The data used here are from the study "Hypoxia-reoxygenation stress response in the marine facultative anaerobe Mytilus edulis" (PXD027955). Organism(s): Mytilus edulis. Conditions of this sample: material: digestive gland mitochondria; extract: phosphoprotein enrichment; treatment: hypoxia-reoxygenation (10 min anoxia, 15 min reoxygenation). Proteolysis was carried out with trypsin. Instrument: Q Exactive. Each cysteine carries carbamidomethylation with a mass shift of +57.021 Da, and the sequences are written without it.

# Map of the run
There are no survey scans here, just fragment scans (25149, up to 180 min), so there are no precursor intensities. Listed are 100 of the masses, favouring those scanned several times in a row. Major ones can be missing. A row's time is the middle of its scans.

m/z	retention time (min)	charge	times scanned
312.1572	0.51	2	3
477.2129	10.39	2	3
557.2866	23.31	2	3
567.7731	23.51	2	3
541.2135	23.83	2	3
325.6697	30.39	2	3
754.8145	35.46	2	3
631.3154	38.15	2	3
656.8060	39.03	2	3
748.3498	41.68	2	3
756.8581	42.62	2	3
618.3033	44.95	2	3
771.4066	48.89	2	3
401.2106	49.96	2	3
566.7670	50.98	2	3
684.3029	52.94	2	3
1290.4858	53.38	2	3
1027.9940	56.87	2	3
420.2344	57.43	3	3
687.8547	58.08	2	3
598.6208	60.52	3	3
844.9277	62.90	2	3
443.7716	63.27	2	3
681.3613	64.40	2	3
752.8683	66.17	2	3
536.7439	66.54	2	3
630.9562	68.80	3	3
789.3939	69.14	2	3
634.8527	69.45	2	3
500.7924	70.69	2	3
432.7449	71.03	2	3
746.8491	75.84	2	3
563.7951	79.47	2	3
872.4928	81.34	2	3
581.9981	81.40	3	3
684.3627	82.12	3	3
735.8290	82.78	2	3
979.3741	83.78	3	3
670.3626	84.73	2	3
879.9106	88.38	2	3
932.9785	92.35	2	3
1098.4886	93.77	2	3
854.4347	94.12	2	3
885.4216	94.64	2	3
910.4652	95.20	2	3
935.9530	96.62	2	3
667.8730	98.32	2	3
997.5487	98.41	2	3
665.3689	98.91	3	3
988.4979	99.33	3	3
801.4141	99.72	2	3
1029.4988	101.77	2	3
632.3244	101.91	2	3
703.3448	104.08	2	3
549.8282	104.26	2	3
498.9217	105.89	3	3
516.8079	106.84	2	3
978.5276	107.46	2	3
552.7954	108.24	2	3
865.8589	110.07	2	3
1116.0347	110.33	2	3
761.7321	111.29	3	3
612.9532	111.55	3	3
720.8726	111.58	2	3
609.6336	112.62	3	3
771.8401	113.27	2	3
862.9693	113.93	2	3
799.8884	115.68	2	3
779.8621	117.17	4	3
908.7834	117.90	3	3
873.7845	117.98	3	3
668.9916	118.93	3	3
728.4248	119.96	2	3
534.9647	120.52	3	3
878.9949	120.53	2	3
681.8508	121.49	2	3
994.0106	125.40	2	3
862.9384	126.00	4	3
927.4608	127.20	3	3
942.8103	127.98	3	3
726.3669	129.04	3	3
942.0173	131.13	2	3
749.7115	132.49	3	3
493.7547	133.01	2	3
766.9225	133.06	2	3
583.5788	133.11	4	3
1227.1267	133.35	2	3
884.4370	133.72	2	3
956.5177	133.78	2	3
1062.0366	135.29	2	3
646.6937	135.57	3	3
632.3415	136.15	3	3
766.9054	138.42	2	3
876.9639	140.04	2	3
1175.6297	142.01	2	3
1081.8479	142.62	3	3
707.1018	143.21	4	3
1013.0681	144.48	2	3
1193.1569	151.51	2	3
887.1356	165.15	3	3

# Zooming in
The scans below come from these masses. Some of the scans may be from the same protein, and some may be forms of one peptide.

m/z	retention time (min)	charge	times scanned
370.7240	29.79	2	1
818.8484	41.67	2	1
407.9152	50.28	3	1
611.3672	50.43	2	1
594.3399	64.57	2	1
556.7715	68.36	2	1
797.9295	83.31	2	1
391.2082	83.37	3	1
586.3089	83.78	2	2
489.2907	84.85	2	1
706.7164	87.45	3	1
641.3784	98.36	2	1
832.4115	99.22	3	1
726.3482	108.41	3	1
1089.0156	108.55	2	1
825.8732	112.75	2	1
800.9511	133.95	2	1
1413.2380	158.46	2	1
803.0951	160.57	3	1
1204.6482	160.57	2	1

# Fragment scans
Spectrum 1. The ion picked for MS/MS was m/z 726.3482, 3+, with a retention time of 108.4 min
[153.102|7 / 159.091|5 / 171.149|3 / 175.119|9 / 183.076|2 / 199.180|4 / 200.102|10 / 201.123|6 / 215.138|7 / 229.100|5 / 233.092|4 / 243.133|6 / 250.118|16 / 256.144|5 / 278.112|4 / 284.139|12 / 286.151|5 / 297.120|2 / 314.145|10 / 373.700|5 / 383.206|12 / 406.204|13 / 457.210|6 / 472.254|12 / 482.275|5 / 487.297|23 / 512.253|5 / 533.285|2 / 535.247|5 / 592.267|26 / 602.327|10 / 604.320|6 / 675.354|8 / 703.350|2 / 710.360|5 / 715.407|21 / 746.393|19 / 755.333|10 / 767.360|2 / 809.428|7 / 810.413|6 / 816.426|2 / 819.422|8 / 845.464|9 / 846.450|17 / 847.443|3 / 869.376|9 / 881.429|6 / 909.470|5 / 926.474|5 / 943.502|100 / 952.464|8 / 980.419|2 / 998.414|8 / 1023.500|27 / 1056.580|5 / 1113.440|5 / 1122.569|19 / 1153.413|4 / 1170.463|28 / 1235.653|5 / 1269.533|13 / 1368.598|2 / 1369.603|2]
Ion assignments:
- 175.119: y(1) +R
- 406.204: y(4) +GSS
- 535.247: y(5) +E
- 592.267: y(6) +G
- 755.333: y(7) +Y
- 869.376: y(8) +N
- 998.414: y(9) +E
- 1113.440: y(10) +D
- 1170.463: y(11) +G
- 1269.533: y(12) +V
- 1368.598: y(13) +V
- 200.102: b(2) +AQ
- 314.145: b(3) +N
- 710.360: b(6) +LPW
- 809.428: b(7) +V
- 183.076: b(2)-NH3
- 297.120: b(3)-NH3
- 286.151: a(3)
- 383.206: int. PWV
- 482.275: int. PWVV
- 159.091: imm. W
- 1369.603: y(13) M+1
Candidates:
#1 AQNLPWVVVGDENYGEGSSR [99%]

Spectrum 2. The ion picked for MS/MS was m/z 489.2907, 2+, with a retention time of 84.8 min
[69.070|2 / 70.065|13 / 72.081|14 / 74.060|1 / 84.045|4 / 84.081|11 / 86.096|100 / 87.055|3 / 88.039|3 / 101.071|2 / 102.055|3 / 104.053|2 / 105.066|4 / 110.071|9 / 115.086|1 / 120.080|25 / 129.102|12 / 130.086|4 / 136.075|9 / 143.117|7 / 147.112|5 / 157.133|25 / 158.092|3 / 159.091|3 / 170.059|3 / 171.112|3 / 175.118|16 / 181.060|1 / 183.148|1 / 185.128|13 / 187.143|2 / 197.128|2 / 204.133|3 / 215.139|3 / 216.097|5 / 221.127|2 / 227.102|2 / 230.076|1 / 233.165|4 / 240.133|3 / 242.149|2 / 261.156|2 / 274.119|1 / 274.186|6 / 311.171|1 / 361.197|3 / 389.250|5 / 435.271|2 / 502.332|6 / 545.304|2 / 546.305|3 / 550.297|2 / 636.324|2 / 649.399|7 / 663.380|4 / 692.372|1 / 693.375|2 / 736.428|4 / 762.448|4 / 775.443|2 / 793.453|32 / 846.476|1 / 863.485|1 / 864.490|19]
Ion assignments:
- 175.118: y(1) +R
- 389.250: y(3) +TL
- 502.332: y(4) +L
- 649.399: y(5) +F
- 736.428: y(6) +S
- 793.453: y(7) +G
- 864.490: y(8) +A
- 185.128: b(2) +LA
- 242.149: b(3) +G
- 158.092: y(1)-NH3
- 775.443: y(7)-H2O
- 846.476: y(8)-H2O
- 311.171: b(4)-H2O
- 157.133: a(2)
- 187.143: int. LT-CO
- 197.128: int. LT-H2O
- 215.139: int. LT
- 216.097: int. AGS
- 233.165: int. FL-CO
- 261.156: int. FL
- 74.060: imm. T
- 86.096: imm. L/I
- 120.080: imm. F
Candidates:
#1 LAGSFLTLR [99%]

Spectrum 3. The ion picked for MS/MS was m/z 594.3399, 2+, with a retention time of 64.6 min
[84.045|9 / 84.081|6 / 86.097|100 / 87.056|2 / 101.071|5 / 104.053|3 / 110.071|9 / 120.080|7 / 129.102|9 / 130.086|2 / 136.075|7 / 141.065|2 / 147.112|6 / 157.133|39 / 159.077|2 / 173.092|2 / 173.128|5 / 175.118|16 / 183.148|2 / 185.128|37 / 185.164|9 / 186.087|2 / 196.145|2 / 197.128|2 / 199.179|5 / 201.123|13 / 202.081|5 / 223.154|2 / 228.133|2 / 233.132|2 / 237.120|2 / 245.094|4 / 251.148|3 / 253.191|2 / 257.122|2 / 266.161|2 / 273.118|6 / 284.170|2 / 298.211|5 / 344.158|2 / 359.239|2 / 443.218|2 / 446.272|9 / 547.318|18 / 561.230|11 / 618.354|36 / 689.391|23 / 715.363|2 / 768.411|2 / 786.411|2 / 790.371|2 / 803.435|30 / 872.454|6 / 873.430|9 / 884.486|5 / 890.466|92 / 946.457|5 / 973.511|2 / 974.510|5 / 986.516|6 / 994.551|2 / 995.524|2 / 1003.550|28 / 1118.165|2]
Ion assignments:
- 175.118: y(1) +R
- 359.239: y(3) +AL
- 446.272: y(4) +S
- 547.318: y(5) +T
- 618.354: y(6) +A
- 689.391: y(7) +A
- 803.435: y(8) +N
- 890.466: y(9) +S
- 1003.550: y(10) +I
- 185.128: b(2) +AL
- 298.211: b(3) +I
- 786.411: y(8)-NH3
- 872.454: y(9)-H2O
- 986.516: y(10)-NH3
- 157.133: a(2)
- 141.065: int. SA-H2O
- 159.077: int. SA
- 173.092: int. AT
- 173.128: int. IS-CO
- 186.087: int. NA
- 201.123: int. IS
- 202.081: int. SN
- 257.122: int. NAA
- 273.118: int. SNA
- 344.158: int. SNAA
- 86.097: imm. L/I
- 87.056: imm. N
Candidates:
#1 ALISNAATSALR [99%]

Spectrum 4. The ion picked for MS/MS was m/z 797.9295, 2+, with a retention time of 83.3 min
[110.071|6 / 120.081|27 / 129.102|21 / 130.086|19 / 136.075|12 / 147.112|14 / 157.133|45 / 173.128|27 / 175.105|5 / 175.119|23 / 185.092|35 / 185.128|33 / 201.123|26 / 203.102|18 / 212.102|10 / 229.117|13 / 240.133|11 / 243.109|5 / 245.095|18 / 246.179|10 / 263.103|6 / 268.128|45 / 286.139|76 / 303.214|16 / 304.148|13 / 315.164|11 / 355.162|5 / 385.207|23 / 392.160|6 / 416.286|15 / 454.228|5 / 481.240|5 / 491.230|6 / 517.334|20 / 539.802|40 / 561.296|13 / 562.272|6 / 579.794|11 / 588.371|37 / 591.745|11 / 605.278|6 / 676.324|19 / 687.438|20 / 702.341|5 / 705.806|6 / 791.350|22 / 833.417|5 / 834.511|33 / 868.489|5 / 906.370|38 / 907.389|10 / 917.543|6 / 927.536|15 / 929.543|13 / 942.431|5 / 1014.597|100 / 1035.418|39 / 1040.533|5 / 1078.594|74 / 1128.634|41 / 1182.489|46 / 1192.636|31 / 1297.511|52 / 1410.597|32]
Ion assignments:
- 147.112: y(1) +K
- 246.179: y(2) +V
- 416.286: y(4) +GL
- 517.334: y(5) +T
- 588.371: y(6) +A
- 687.438: y(7) +V
- 834.511: y(8) +F
- 1078.594: y(10) +PM(ox)
- 539.802: y(10)²⁺
- 1192.636: y(11) +N
- 203.102: b(2) +TT
- 304.148: b(3) +T
- 129.102: y(1)-H2O
- 130.086: y(1)-NH3
- 917.543: y(9)-CH4SO
- 1014.597: y(10)-CH4SO
- 1128.634: y(11)-CH4SO
- 185.092: b(2)-H2O
- 286.139: b(3)-H2O
- 385.207: b(4)-H2O
- 175.105: a(2)
- 315.164: int. TVN
- 392.160: int. PM(ox)F
- 491.230: int. PM(ox)FV
- 562.272: int. PM(ox)FVA
- 120.081: imm. F
Candidates:
#1 TTTVNPM(ox)FVATGLVK [99%]
Apparently also in the isolation window: AILDFEDDDEEKR, 2+, precursor 797.87. Ions: y(1) 175.119, b(2) 185.128, y(2) 303.214, y(4) 561.296, y(5) 676.324, y(6) 791.350, y(8) 1035.418, y(9) 1182.489, y(10) 1297.511, y(11) 1410.597

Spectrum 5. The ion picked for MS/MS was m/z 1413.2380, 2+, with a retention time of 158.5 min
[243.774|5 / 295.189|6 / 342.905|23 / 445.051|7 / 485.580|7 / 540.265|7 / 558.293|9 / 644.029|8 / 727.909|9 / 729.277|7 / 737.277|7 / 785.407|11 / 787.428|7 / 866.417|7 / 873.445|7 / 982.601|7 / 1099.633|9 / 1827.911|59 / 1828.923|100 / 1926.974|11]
Ion assignments:
- 1099.633: y(10)
- 1827.911: y(16)
- 1926.974: y(17) +V
- 785.407: b(7)
- 540.265: b(5)-NH3
- 1828.923: y(16) M+1
Candidates:
#1 NLTDLIDLVPNLCEDLLSSVDQPLK picked at isotope +1 [60%]

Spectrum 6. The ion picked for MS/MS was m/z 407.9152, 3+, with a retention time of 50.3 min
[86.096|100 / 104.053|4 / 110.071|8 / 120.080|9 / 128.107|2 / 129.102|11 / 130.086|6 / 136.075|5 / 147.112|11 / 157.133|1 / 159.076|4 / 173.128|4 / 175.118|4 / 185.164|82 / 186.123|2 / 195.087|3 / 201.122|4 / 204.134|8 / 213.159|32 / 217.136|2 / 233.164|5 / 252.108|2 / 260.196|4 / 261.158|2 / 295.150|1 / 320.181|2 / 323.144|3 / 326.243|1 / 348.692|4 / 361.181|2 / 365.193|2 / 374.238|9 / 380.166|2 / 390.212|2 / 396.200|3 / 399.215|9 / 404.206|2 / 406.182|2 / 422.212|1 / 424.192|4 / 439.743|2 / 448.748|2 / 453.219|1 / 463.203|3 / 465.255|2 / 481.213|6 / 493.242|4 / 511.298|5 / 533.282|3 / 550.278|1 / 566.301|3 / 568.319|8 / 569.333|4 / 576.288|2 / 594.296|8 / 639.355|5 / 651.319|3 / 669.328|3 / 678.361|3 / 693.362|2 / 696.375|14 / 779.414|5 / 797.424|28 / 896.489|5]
Ion assignments:
- 147.112: y(1) +K
- 204.134: y(2) +G
- 374.238: y(4) +GI
- 511.298: y(5) +H
- 568.319: y(6) +G
- 639.355: y(7) +A
- 320.181: y(7)²⁺
- 696.375: y(8) +G
- 348.692: y(8)²⁺
- 797.424: y(9) +T
- 399.215: y(9)²⁺
- 896.489: y(10) +V
- 448.748: y(10)²⁺
- 213.159: b(2) +IV
- 326.243: b(3) +L
- 129.102: y(1)-H2O
- 130.086: y(1)-NH3
- 186.123: y(2)-H2O
- 779.414: y(9)-H2O
- 390.212: y(9)-H2O²⁺
- 439.743: y(10)-H2O²⁺
- 185.164: a(2)
- 159.076: int. TG
- 173.128: int. VT-CO
- 195.087: int. GH
- 201.122: int. VT
- 252.108: int. GHG
- 323.144: int. GAGH
- 365.193: int. GHGI
- 86.096: imm. L/I
- 110.071: imm. H
Candidates:
#1 IVLVTGAGHGIGK [99%]

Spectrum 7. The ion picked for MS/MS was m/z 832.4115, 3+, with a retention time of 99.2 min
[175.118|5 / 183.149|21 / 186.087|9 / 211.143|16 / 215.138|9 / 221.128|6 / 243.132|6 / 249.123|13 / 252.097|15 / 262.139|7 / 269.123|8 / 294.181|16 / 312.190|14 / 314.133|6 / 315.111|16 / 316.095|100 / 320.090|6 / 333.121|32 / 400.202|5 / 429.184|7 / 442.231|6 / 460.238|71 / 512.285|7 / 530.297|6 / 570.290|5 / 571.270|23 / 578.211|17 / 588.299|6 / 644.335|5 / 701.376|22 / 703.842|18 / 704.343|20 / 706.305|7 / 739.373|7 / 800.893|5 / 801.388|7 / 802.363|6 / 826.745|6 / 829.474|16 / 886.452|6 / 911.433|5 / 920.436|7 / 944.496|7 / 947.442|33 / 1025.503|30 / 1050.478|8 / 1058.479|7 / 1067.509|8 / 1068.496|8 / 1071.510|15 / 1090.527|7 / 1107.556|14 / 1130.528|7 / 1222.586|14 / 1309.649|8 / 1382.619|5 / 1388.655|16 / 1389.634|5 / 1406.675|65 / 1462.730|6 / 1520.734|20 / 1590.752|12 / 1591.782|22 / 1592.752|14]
Ion assignments:
- 262.139: y(2) +DK
- 460.238: y(4) +PT
- 588.299: y(5) +Q
- 701.376: y(6) +I
- 829.474: y(7) +K
- 944.496: y(8) +D
- 1107.556: y(9) +Y
- 1222.586: y(10) +D
- 1406.675: y(12) +PS
- 703.842: y(12)²⁺
- 1520.734: y(13) +N
- 920.436: y(16)²⁺ +TFA
- 1025.503: y(18)²⁺ +PL
- 186.087: b(2) +QG
- 333.121: b(3) +M(ox)
- 1388.655: b(13)
- 442.231: y(4)-H2O
- 570.290: y(5)-H2O
- 571.270: y(5)-NH3
- 1090.527: y(9)-NH3
- 1389.634: y(12)-NH3
- 911.433: y(16)-H2O²⁺
- 269.123: b(3)-CH4SO
- 315.111: b(3)-H2O
- 316.095: b(3)-NH3
- 429.184: b(4)-NH3
- 739.373: b(7)-H2O
- 886.452: b(8)-H2O
- 1071.510: b(10)-H2O
- 826.745: precursor-NH3³⁺
- 183.149: int. LP-CO
- 211.143: int. LP
- 215.138: int. LT
- 221.128: int. TF-CO
- 249.123: int. TF
- 294.181: int. PLT-H2O
- 312.190: int. PLT
- 314.133: int. PTD
- 530.297: int. PLTFA
- 578.211: int. PSDYD
- 644.335: int. PLTFAN
- 706.305: int. PSDYDK
- 704.343: y(12)²⁺ M+1
Candidates:
#1 QGM(ox)LPLTFANPSDYDKIQPTDK [99%]

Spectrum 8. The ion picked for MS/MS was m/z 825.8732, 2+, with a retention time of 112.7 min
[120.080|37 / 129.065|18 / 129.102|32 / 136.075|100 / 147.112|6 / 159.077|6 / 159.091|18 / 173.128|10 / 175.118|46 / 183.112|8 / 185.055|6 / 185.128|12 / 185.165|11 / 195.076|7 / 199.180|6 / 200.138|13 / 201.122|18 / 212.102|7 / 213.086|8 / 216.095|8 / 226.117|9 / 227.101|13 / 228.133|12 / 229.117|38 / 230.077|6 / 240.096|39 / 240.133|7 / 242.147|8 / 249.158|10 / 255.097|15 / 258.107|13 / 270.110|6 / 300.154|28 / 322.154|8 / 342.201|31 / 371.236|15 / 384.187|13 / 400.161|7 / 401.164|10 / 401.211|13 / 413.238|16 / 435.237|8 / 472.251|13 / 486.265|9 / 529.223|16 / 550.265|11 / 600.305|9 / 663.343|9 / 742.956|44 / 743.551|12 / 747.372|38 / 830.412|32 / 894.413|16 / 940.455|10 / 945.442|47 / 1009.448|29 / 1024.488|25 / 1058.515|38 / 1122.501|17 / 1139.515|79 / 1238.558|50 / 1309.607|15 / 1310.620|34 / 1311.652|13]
Ion assignments:
- 175.118: y(1) +R
- 322.154: y(2) +M(ox)
- 435.237: y(3) +L
- 550.265: y(4) +D
- 663.343: y(5) +L
- 894.413: y(7) +CA
- 1009.448: y(8) +D
- 401.164: b(3) +(ac)-TEQ
- 529.223: b(4) +Q
- 371.236: y(3)-CH4SO
- 486.265: y(4)-CH4SO
- 830.412: y(7)-CH4SO
- 945.442: y(8)-CH4SO
- 255.097: b(2)-H2O
Candidates:
#1 (ac)-TEQQLDCALDLM(ox)R [90%]

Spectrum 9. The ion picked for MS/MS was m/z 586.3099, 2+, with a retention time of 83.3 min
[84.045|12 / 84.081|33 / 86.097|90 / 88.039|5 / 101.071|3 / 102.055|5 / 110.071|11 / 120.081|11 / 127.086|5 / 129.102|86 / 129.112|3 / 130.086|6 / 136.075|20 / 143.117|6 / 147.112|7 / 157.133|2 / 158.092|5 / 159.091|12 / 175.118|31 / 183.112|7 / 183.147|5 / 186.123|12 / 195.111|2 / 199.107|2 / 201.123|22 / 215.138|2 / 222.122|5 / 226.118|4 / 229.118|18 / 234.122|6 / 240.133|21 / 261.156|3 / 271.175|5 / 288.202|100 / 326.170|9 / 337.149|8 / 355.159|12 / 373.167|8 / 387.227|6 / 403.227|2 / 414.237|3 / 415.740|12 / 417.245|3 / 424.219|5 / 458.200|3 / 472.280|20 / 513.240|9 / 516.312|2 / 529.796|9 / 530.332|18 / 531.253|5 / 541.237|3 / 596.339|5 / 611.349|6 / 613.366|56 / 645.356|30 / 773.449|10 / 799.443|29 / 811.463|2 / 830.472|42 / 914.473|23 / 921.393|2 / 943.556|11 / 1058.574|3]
Ion assignments:
- 175.118: y(1) +R
- 288.202: y(2) +I
- 403.227: y(3) +D
- 516.312: y(4) +L
- 613.366: y(5) +P
- 799.443: y(6) +W
- 914.473: y(7) +D
- 373.167: b(3) +EKD
- 158.092: y(1)-NH3
- 271.175: y(2)-NH3
- 596.339: y(5)-NH3
- 240.133: b(2)-H2O
- 355.159: b(3)-H2O
- 541.237: b(4)-H2O
- 102.055: a(1)
- 201.123: int. LD-CO
- 229.118: int. LD
- 326.170: int. PLD
- 84.045: imm. E-H2O
- 84.081: imm. K-NH3
- 86.097: imm. L/I
- 88.039: imm. D
- 129.112: imm. R
- 159.091: imm. W
Candidates:
#1 EKDWPLDIR [99%]

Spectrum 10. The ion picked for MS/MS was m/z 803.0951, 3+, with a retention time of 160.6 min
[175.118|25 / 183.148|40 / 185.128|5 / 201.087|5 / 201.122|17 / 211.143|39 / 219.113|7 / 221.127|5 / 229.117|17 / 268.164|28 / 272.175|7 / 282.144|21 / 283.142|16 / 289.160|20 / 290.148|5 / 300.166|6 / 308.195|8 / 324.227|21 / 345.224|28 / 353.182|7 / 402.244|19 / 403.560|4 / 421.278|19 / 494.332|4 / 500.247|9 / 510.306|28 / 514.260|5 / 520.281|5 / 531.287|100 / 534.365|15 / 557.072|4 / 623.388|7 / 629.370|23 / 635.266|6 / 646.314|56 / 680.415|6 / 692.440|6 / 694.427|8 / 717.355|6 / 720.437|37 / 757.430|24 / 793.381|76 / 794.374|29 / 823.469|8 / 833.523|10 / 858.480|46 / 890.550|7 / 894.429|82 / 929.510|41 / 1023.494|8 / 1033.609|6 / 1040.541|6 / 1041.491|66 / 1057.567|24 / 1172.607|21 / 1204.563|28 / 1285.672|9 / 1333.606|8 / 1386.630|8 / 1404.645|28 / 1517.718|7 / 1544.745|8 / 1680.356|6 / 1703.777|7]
Ion assignments:
- 175.118: y(1) +R
- 345.224: y(3) +GI
- 531.287: y(5) +GE
- 646.314: y(6) +D
- 793.381: y(7) +F
- 894.429: y(8) +T
- 1041.491: y(9) +F
- 1204.563: y(10) +Y
- 1333.606: y(11) +E
- 1404.645: y(12) +A
- 1517.718: y(13) +I
- 1703.777: y(14) +W
- 268.164: b(3) +GLP
- 890.550: b(8)
- 514.260: y(5)-NH3
- 1023.494: y(9)-H2O
- 1386.630: y(12)-H2O
- 183.148: int. LP-CO
- 185.128: int. IA
- 201.087: int. AE
- 211.143: int. LP
- 308.195: int. PLP
- 324.227: int. LPL
- 421.278: int. LPLP
- 500.247: int. WIAE
- 510.306: int. PILW
- 534.365: int. PLPIL
- 623.388: int. PILWI
- 694.427: int. PILWIA
- 720.437: int. PLPILW
Candidates:
#1 GLPLPILWIAEYFTFDGEGIR [99%]
Apparently also in the isolation window: EVAAFAQFGSDLDQATQNLLNR, 3+, precursor 803.40. Ions: b(2) 229.117, y(2) 289.160, y(3) 402.244, y(5) 629.370, b(7) 717.355, y(6) 757.430, y(7) 858.480, y(8) 929.510, y(9) 1057.567

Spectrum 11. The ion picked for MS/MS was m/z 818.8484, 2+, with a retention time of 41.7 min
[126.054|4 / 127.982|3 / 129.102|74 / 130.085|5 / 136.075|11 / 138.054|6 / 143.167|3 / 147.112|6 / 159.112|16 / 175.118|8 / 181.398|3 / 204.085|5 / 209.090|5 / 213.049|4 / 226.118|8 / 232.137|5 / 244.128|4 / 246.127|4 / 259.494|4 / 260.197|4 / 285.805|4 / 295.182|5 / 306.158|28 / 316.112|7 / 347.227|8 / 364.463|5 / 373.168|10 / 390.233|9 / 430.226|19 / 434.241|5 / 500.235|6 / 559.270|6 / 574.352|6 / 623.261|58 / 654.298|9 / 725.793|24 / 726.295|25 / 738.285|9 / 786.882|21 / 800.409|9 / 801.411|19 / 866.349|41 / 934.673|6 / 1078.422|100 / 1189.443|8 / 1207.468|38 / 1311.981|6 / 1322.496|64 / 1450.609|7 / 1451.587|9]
Ion assignments:
- 175.118: y(1) +R
- 306.158: y(2) +M
- 623.261: y(5) +GME
- 738.285: y(6) +N(deam)
- 866.349: y(7) +Q
- 1078.422: y(9) +PD
- 1207.468: y(10) +E
- 1322.496: y(11) +D
- 1450.609: y(12) +K
- 725.793: y(12)²⁺
- 430.226: b(4)
- 559.270: b(5) +E
- 1189.443: y(10)-H2O
- 159.112: a(2)
- 244.128: int. KD
- 373.168: int. KDE
- 726.295: y(12)²⁺ M+1
Candidates:
#1 SVKDEPDQN(deam)GMEMR [99%]

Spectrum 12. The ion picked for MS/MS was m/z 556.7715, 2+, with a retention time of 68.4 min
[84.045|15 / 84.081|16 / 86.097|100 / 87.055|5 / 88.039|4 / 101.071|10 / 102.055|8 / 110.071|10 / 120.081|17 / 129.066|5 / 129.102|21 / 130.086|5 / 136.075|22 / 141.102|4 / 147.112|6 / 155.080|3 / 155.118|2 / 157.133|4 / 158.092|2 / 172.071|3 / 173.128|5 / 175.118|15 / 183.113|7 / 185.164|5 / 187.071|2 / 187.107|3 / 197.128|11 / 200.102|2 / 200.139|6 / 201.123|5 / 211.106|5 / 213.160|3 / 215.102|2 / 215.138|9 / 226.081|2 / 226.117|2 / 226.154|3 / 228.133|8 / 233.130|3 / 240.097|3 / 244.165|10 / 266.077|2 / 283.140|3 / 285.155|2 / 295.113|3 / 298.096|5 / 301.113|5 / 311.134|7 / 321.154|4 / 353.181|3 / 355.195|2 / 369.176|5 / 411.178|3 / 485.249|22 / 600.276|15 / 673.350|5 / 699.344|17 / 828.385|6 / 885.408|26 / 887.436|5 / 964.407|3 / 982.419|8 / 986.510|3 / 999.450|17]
Ion assignments:
- 175.118: y(1) +R
- 485.249: y(3) +FY
- 600.276: y(4) +D
- 699.344: y(5) +V
- 828.385: y(6) +E
- 885.408: y(7) +G
- 999.450: y(8) +N
- 228.133: b(2) +IN
- 285.155: b(3) +G
- 158.092: y(1)-NH3
- 321.154: y(2)-NH3
- 982.419: y(8)-NH3
- 211.106: b(2)-NH3
- 200.139: a(2)
- 172.071: int. NG
- 187.071: int. GE
- 187.107: int. VD-CO
- 215.102: int. VD
- 301.113: int. NGE
- 84.045: imm. E-H2O
- 86.097: imm. L/I
- 87.055: imm. N
- 88.039: imm. D
- 102.055: imm. E
- 120.081: imm. F
- 136.075: imm. Y
Candidates:
#1 INGEVDFYR [99%]

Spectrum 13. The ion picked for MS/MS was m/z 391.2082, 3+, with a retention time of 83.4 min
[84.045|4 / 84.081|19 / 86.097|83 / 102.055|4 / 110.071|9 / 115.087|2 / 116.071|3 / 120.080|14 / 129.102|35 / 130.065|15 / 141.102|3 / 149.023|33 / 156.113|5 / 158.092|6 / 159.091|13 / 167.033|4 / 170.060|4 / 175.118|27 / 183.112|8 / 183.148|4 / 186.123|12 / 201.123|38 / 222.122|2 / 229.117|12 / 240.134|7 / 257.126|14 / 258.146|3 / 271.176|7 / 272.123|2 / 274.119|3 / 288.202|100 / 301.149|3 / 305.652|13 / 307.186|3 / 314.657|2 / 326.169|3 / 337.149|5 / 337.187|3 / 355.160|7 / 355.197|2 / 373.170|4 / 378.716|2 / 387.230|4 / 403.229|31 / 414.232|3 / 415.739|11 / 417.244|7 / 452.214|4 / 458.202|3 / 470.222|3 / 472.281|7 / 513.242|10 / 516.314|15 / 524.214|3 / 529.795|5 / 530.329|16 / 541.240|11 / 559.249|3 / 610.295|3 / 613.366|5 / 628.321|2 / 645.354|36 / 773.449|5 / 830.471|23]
Same neutral mass as scan 9, at another charge and at about the same time. Shared peaks include scan 9's b(3), y(1), y(2), y(3), y(4) and y(5).
Ion assignments:
- 175.118: y(1) +R
- 288.202: y(2) +I
- 403.229: y(3) +D
- 516.314: y(4) +L
- 613.366: y(5) +P
- 307.186: y(5)²⁺
- 258.146: b(2) +EK
- 373.170: b(3) +D
- 559.249: b(4) +W
- 158.092: y(1)-NH3
- 271.176: y(2)-NH3
- 240.134: b(2)-H2O
- 355.160: b(3)-H2O
- 541.240: b(4)-H2O
- 102.055: a(1)
- 326.169: int. PLD
- 84.045: imm. E-H2O
- 84.081: imm. K-NH3
- 86.097: imm. L/I
- 159.091: imm. W
Candidates:
#1 EKDWPLDIR [99%]
Apparently also in the isolation window: LDLGKDLEIR, 3+, precursor 391.23. Ions: b(2) 229.117, y(3) 417.244, y(4) 530.329, y(5) 645.354, y(6) 773.449, y(7) 830.471

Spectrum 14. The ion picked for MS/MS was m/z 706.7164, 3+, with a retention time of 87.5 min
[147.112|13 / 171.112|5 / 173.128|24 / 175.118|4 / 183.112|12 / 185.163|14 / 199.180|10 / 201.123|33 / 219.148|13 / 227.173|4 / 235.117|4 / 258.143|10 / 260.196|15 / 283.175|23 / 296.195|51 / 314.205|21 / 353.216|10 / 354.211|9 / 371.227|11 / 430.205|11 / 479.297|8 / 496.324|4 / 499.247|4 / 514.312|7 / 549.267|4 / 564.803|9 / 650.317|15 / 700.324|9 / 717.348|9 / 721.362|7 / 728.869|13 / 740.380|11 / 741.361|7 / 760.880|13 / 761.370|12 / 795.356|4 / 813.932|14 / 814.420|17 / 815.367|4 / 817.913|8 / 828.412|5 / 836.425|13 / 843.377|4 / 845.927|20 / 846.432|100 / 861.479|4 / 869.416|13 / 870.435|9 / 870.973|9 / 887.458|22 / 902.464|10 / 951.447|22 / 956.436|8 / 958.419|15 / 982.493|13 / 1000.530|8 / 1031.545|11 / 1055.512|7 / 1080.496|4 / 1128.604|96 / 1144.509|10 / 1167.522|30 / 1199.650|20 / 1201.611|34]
Ion assignments:
- 147.112: y(1) +K
- 260.196: y(2) +I
- 549.267: y(4) +CE
- 650.317: y(5) +T
- 846.432: y(7) +PV
- 1031.545: y(9) +GK
- 1128.604: y(10) +P
- 564.803: y(10)²⁺
- 1199.650: y(11) +A
- 717.348: y(13)²⁺ +SM(ox)
- 760.880: y(14)²⁺ +S
- 845.927: y(16)²⁺ +GL
- 902.464: y(17)²⁺ +L
- 201.123: b(2) +IS
- 314.205: b(3) +L
- 371.227: y(3)-H2O
- 828.412: y(7)-H2O
- 728.869: y(14)-CH4SO²⁺
- 183.112: b(2)-H2O
- 296.195: b(3)-H2O
- 173.128: a(2)
- 171.112: int. LG
- 199.180: int. LL-CO
- 227.173: int. LL
- 258.143: int. GLS
- 283.175: int. PGK
- 354.211: int. APGK
- 479.297: int. PGKPV
Candidates:
#1 ISLLGLSSM(ox)APGKPVTCEIK picked at isotope +1 [99%]

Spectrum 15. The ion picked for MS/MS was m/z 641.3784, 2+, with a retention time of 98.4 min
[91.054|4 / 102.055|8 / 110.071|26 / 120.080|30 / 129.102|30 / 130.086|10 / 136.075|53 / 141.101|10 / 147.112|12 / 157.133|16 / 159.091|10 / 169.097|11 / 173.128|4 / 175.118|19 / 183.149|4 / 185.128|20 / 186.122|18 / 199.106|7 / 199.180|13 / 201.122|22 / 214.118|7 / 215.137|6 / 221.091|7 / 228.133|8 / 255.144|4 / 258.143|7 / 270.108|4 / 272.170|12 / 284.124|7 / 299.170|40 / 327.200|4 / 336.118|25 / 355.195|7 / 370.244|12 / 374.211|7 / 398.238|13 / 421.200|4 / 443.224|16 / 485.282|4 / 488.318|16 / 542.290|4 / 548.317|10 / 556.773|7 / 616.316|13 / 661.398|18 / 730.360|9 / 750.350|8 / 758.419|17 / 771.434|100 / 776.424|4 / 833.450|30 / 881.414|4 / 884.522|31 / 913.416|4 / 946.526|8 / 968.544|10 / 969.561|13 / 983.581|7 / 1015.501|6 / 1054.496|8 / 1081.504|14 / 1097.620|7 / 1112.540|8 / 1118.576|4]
Ion assignments:
- 175.118: y(1) +R
- 488.318: y(4) +VLT
- 771.434: y(7) +PAD
- 884.522: y(8) +L
- 983.581: y(9) +V
- 1097.620: y(10) +N
- 185.128: b(2) +AL
- 299.170: b(3) +N
- 398.238: b(4) +V
- 661.398: b(7)-H2O
- 776.424: b(8)-H2O
- 157.133: a(2)
- 370.244: a(4)
- 284.124: int. PAD
- 327.200: int. LNV
Candidates:
#1 ALNVLPADVLTR [99%]

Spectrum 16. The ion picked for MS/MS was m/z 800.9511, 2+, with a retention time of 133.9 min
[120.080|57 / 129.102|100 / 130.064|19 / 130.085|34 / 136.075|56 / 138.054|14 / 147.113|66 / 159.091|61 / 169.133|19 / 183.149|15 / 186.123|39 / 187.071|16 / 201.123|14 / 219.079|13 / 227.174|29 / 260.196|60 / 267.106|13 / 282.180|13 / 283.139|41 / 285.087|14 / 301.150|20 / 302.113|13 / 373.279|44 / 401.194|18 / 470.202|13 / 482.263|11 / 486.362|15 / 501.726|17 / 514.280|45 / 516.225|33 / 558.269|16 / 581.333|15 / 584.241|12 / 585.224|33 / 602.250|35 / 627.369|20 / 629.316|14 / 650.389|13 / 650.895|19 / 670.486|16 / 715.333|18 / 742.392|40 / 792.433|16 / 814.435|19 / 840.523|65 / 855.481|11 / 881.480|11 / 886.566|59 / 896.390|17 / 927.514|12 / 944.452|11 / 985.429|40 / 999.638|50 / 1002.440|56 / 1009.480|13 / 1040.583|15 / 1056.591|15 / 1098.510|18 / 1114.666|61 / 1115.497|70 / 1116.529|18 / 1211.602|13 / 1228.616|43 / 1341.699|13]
Ion assignments:
- 147.113: y(1) +K
- 260.196: y(2) +I
- 373.279: y(3) +L
- 486.362: y(4) +I
- 670.486: y(6) +AL
- 886.566: y(8) +TD
- 999.638: y(9) +I
- 1114.666: y(10) +D
- 650.389: y(12)²⁺ +GK
- 302.113: b(2) +WD
- 602.250: b(5) +GKD
- 715.333: b(6) +I
- 1002.440: b(9) +TDA
- 501.726: b(9)²⁺
- 558.269: b(10)²⁺ +L
- 1228.616: b(11) +I
- 1341.699: b(12) +L
- 129.102: y(1)-H2O
- 130.085: y(1)-NH3
- 470.202: b(4)-NH3
- 584.241: b(5)-H2O
- 585.224: b(5)-NH3
- 985.429: b(9)-NH3
- 1098.510: b(10)-NH3
- 1211.602: b(11)-NH3
- 792.433: precursor-NH3²⁺
- 186.123: int. GK
- 187.071: int. DA
- 227.174: int. LI
- 301.150: int. DGK
- 159.091: imm. W
- 650.895: y(12)²⁺ M+1
Candidates:
#1 WDGKDITDALILIK [99%]

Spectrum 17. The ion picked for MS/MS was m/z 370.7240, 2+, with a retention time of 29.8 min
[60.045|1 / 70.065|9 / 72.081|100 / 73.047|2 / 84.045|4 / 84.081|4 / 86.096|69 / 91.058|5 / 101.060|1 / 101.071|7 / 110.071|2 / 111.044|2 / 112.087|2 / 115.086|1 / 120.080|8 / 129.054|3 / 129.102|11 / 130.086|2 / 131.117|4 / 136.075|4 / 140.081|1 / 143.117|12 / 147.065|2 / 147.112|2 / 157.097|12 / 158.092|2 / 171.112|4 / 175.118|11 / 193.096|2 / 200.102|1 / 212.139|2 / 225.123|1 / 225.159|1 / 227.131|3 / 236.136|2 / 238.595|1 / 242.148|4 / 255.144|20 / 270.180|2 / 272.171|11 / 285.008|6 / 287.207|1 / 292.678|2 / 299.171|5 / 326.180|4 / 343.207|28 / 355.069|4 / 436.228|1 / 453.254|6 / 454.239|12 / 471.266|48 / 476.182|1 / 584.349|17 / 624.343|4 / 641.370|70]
Ion assignments:
- 175.118: y(1) +R
- 272.171: y(2) +P
- 343.207: y(3) +A
- 471.266: y(4) +Q
- 236.136: y(4)²⁺
- 584.349: y(5) +L
- 292.678: y(5)²⁺
- 641.370: y(6) +G
- 157.097: b(2) +VG
- 270.180: b(3) +L
- 158.092: y(1)-NH3
- 255.144: y(2)-NH3
- 326.180: y(3)-NH3
- 453.254: y(4)-H2O
- 454.239: y(4)-NH3
- 624.343: y(6)-NH3
- 129.102: a(2)
- 143.117: int. GL-CO
- 171.112: int. GL
- 200.102: int. QA
- 242.148: int. LQ
- 299.171: int. GLQ
- 70.065: imm. P
- 72.081: imm. V
- 84.045: imm. Q-NH3
- 86.096: imm. L/I
- 101.071: imm. Q
- 112.087: imm. R-NH3
Candidates:
#1 VGLQAPR [99%]

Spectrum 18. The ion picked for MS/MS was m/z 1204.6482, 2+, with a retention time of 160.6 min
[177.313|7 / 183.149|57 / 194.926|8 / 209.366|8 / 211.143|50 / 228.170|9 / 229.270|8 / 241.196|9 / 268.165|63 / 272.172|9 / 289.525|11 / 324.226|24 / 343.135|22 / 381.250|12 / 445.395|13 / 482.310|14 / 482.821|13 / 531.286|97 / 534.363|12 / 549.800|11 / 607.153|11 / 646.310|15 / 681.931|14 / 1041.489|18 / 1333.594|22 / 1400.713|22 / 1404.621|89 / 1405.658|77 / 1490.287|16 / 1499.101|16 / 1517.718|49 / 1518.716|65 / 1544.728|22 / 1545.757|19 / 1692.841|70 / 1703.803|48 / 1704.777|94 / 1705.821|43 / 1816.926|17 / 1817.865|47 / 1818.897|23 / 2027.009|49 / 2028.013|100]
Ion assignments:
- 531.286: y(5)
- 646.310: y(6) +D
- 1041.489: y(9) +FTF
- 1333.594: y(11) +EY
- 1404.621: y(12) +A
- 1517.718: y(13) +I
- 1703.803: y(14) +W
- 2027.009: y(17) +PIL
- 268.165: b(3) +GLP
- 381.250: b(4) +L
- 324.226: int. LPL
- 534.363: int. PLPIL
- 1518.716: y(13) M+1
- 2028.013: y(17) M+1
Candidates:
#1 GLPLPILWIAEYFTFDGEGIR picked at isotope +1 [99%]

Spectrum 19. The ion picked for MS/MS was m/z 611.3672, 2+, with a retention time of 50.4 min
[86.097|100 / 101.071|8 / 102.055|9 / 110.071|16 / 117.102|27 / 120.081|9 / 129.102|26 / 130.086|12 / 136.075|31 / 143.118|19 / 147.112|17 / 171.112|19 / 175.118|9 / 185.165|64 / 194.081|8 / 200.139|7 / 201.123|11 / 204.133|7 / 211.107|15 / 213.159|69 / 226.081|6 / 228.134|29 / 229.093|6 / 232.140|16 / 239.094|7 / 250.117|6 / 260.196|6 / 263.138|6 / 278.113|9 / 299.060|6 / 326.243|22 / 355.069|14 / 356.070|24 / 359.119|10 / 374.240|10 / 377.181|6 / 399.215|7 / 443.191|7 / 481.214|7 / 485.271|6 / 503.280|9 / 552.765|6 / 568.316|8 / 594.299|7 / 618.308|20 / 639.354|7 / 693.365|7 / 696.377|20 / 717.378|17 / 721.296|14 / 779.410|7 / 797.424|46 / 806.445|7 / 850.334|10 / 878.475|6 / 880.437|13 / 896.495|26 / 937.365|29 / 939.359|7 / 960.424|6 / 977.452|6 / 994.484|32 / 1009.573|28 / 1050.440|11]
Same neutral mass as scan 6, at another charge and at about the same time. Recurring here: scan 6's y(2), y(4), y(6), y(7), y(8), y(9), y(9)²⁺ and y(10).
Ion assignments:
- 147.112: y(1) +K
- 204.133: y(2) +G
- 374.240: y(4) +GI
- 568.316: y(6) +GH
- 639.354: y(7) +A
- 696.377: y(8) +G
- 797.424: y(9) +T
- 399.215: y(9)²⁺
- 896.495: y(10) +V
- 1009.573: y(11) +L
- 213.159: b(2) +IV
- 326.243: b(3) +L
- 129.102: y(1)-H2O
- 130.086: y(1)-NH3
- 779.410: y(9)-H2O
- 878.475: y(10)-H2O
- 185.165: a(2)
- 143.118: int. GI-CO
- 171.112: int. GI
- 201.123: int. VT
- 228.134: int. GIG
- 86.097: imm. L/I
- 110.071: imm. H
Candidates:
#1 IVLVTGAGHGIGK [99%]

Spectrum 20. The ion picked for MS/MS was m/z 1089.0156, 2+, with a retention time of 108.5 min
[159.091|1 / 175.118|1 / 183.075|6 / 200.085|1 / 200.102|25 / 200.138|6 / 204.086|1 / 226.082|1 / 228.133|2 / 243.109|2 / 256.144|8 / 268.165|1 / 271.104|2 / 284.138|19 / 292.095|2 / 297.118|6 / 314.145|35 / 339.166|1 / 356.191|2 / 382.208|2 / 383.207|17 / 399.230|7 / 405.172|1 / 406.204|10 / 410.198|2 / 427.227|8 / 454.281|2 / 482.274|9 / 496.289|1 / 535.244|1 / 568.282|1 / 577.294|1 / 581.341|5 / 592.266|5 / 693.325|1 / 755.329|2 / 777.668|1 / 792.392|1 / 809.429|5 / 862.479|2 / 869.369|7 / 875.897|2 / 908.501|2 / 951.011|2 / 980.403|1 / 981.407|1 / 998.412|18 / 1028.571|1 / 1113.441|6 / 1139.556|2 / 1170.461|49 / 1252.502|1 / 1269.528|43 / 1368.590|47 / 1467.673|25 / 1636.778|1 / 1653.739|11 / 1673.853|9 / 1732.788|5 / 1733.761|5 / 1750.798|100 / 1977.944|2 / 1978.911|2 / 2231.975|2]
The same neutral mass as scan 1, at another charge and at about the same time. Recurring here: that scan's y(6), y(7), y(8), y(9), y(10), y(11), y(12) and y(13).
Ion assignments:
- 175.118: y(1) +R
- 406.204: y(4) +GSS
- 535.244: y(5) +E
- 592.266: y(6) +G
- 755.329: y(7) +Y
- 869.369: y(8) +N
- 998.412: y(9) +E
- 1113.441: y(10) +D
- 1170.461: y(11) +G
- 1269.528: y(12) +V
- 1368.590: y(13) +V
- 1467.673: y(14) +V
- 1653.739: y(15) +W
- 1750.798: y(16) +P
- 875.897: y(16)²⁺
- 1977.944: y(18) +NL
- 200.102: b(2) +AQ
- 314.145: b(3) +N
- 427.227: b(4) +L
- 809.429: b(7) +PWV
- 908.501: b(8) +V
- 980.403: y(9)-H2O
- 1252.502: y(12)-NH3
- 1732.788: y(16)-H2O
- 1733.761: y(16)-NH3
- 183.075: b(2)-NH3
- 297.118: b(3)-NH3
- 410.198: b(4)-NH3
- 693.325: b(6)-NH3
- 792.392: b(7)-NH3
- 399.230: a(4)
- 200.138: int. NL-CO
- 228.133: int. NL
- 243.109: int. QN
- 256.144: int. PW-CO
- 284.138: int. PW
- 356.191: int. QNL
- 383.207: int. PWV
- 482.274: int. PWVV
- 496.289: int. LPWV
- 581.341: int. PWVVV
- 159.091: imm. W
- 981.407: y(9)-H2O M+1
Candidates:
#1 AQNLPWVVVGDENYGEGSSR [99%]

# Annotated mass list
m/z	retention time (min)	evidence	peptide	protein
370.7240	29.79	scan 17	VGLQAPR	Chromo domain-containing protein (A0A8S3S538)
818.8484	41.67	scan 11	SVKDEPDQN(deam)GMEMR	Chromo domain-containing protein (A0A8S3S538)
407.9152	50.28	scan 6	IVLVTGAGHGIGK	Short-chain dehydrogenase/reductase 3 (A0A8S3TJ33)
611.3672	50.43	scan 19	IVLVTGAGHGIGK	Short-chain dehydrogenase/reductase 3 (A0A8S3TJ33)
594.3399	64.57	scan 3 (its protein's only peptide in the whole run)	ALISNAATSALR	TMEM33 (A0A8S3UWX8) (rests on one peptide)
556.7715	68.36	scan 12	INGEVDFYR	Fibrinogen C-terminal domain-containing protein (A0A8S3RCM2)
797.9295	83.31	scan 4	TTTVNPM(ox)FVATGLVK	Short-chain dehydrogenase/reductase 3 (A0A8S3TJ33)
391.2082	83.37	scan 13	EKDWPLDIR	Aconitate hydratase, mitochondrial (A0A8S3SJQ9)
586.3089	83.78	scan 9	EKDWPLDIR	Aconitate hydratase, mitochondrial (A0A8S3SJQ9)
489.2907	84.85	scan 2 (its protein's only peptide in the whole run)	LAGSFLTLR	TIM17 (A0A8S3R8W3) (rests on one peptide)
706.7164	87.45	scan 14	ISLLGLSSM(ox)APGKPVTCEIK picked at isotope +1	Aconitate hydratase, mitochondrial (A0A8S3SJQ9)
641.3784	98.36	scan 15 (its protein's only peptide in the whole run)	ALNVLPADVLTR	Cysteine--tRNA ligase, cytoplasmic (A0A8S3PNY9) (rests on one peptide)
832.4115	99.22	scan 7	QGM(ox)LPLTFANPSDYDKIQPTDK	Aconitate hydratase, mitochondrial (A0A8S3SJQ9)
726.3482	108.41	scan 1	AQNLPWVVVGDENYGEGSSR	Aconitate hydratase, mitochondrial (A0A8S3SJQ9)
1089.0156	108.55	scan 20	AQNLPWVVVGDENYGEGSSR	Aconitate hydratase, mitochondrial (A0A8S3SJQ9)
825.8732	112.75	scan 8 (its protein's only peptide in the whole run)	(ac)-TEQQLDCALDLM(ox)R	F-actin-capping protein subunit beta (A0A8S3RZX3) (rests on one peptide)
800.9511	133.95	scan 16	WDGKDITDALILIK	Aconitate hydratase, mitochondrial (A0A8S3SJQ9)
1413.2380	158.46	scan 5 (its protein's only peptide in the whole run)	NLTDLIDLVPNLCEDLLSSVDQPLK picked at isotope +1 (uncertain)	F-actin-capping protein subunit beta (A0A8S3RZX3), if the peptide is right (rests on one peptide)
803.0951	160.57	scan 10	GLPLPILWIAEYFTFDGEGIR	Chromo domain-containing protein (A0A8S3S538)
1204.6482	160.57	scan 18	GLPLPILWIAEYFTFDGEGIR picked at isotope +1	Chromo domain-containing protein (A0A8S3S538)

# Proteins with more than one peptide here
- Scans 1, 7, 9, 13, 14, 16 and 20: 5 peptides of Aconitate hydratase, mitochondrial (MEDL_32490, A0A8S3SJQ9). These scans cover residues 297-305, 501-514, 579-598 and 629-670 of its 707 residues.
- Scans 4, 6 and 19: 2 peptides of Short-chain dehydrogenase/reductase 3 (MEDL_43176, A0A8S3TJ33). These scans cover residues 43-55 and 218-232 of its 297 residues.
- Scans 10, 11, 17 and 18: 3 peptides of Chromo domain-containing protein (MEDL_28068, A0A8S3S538). These scans cover residues 48-68, 205-218 and 267-273 of its 455 residues.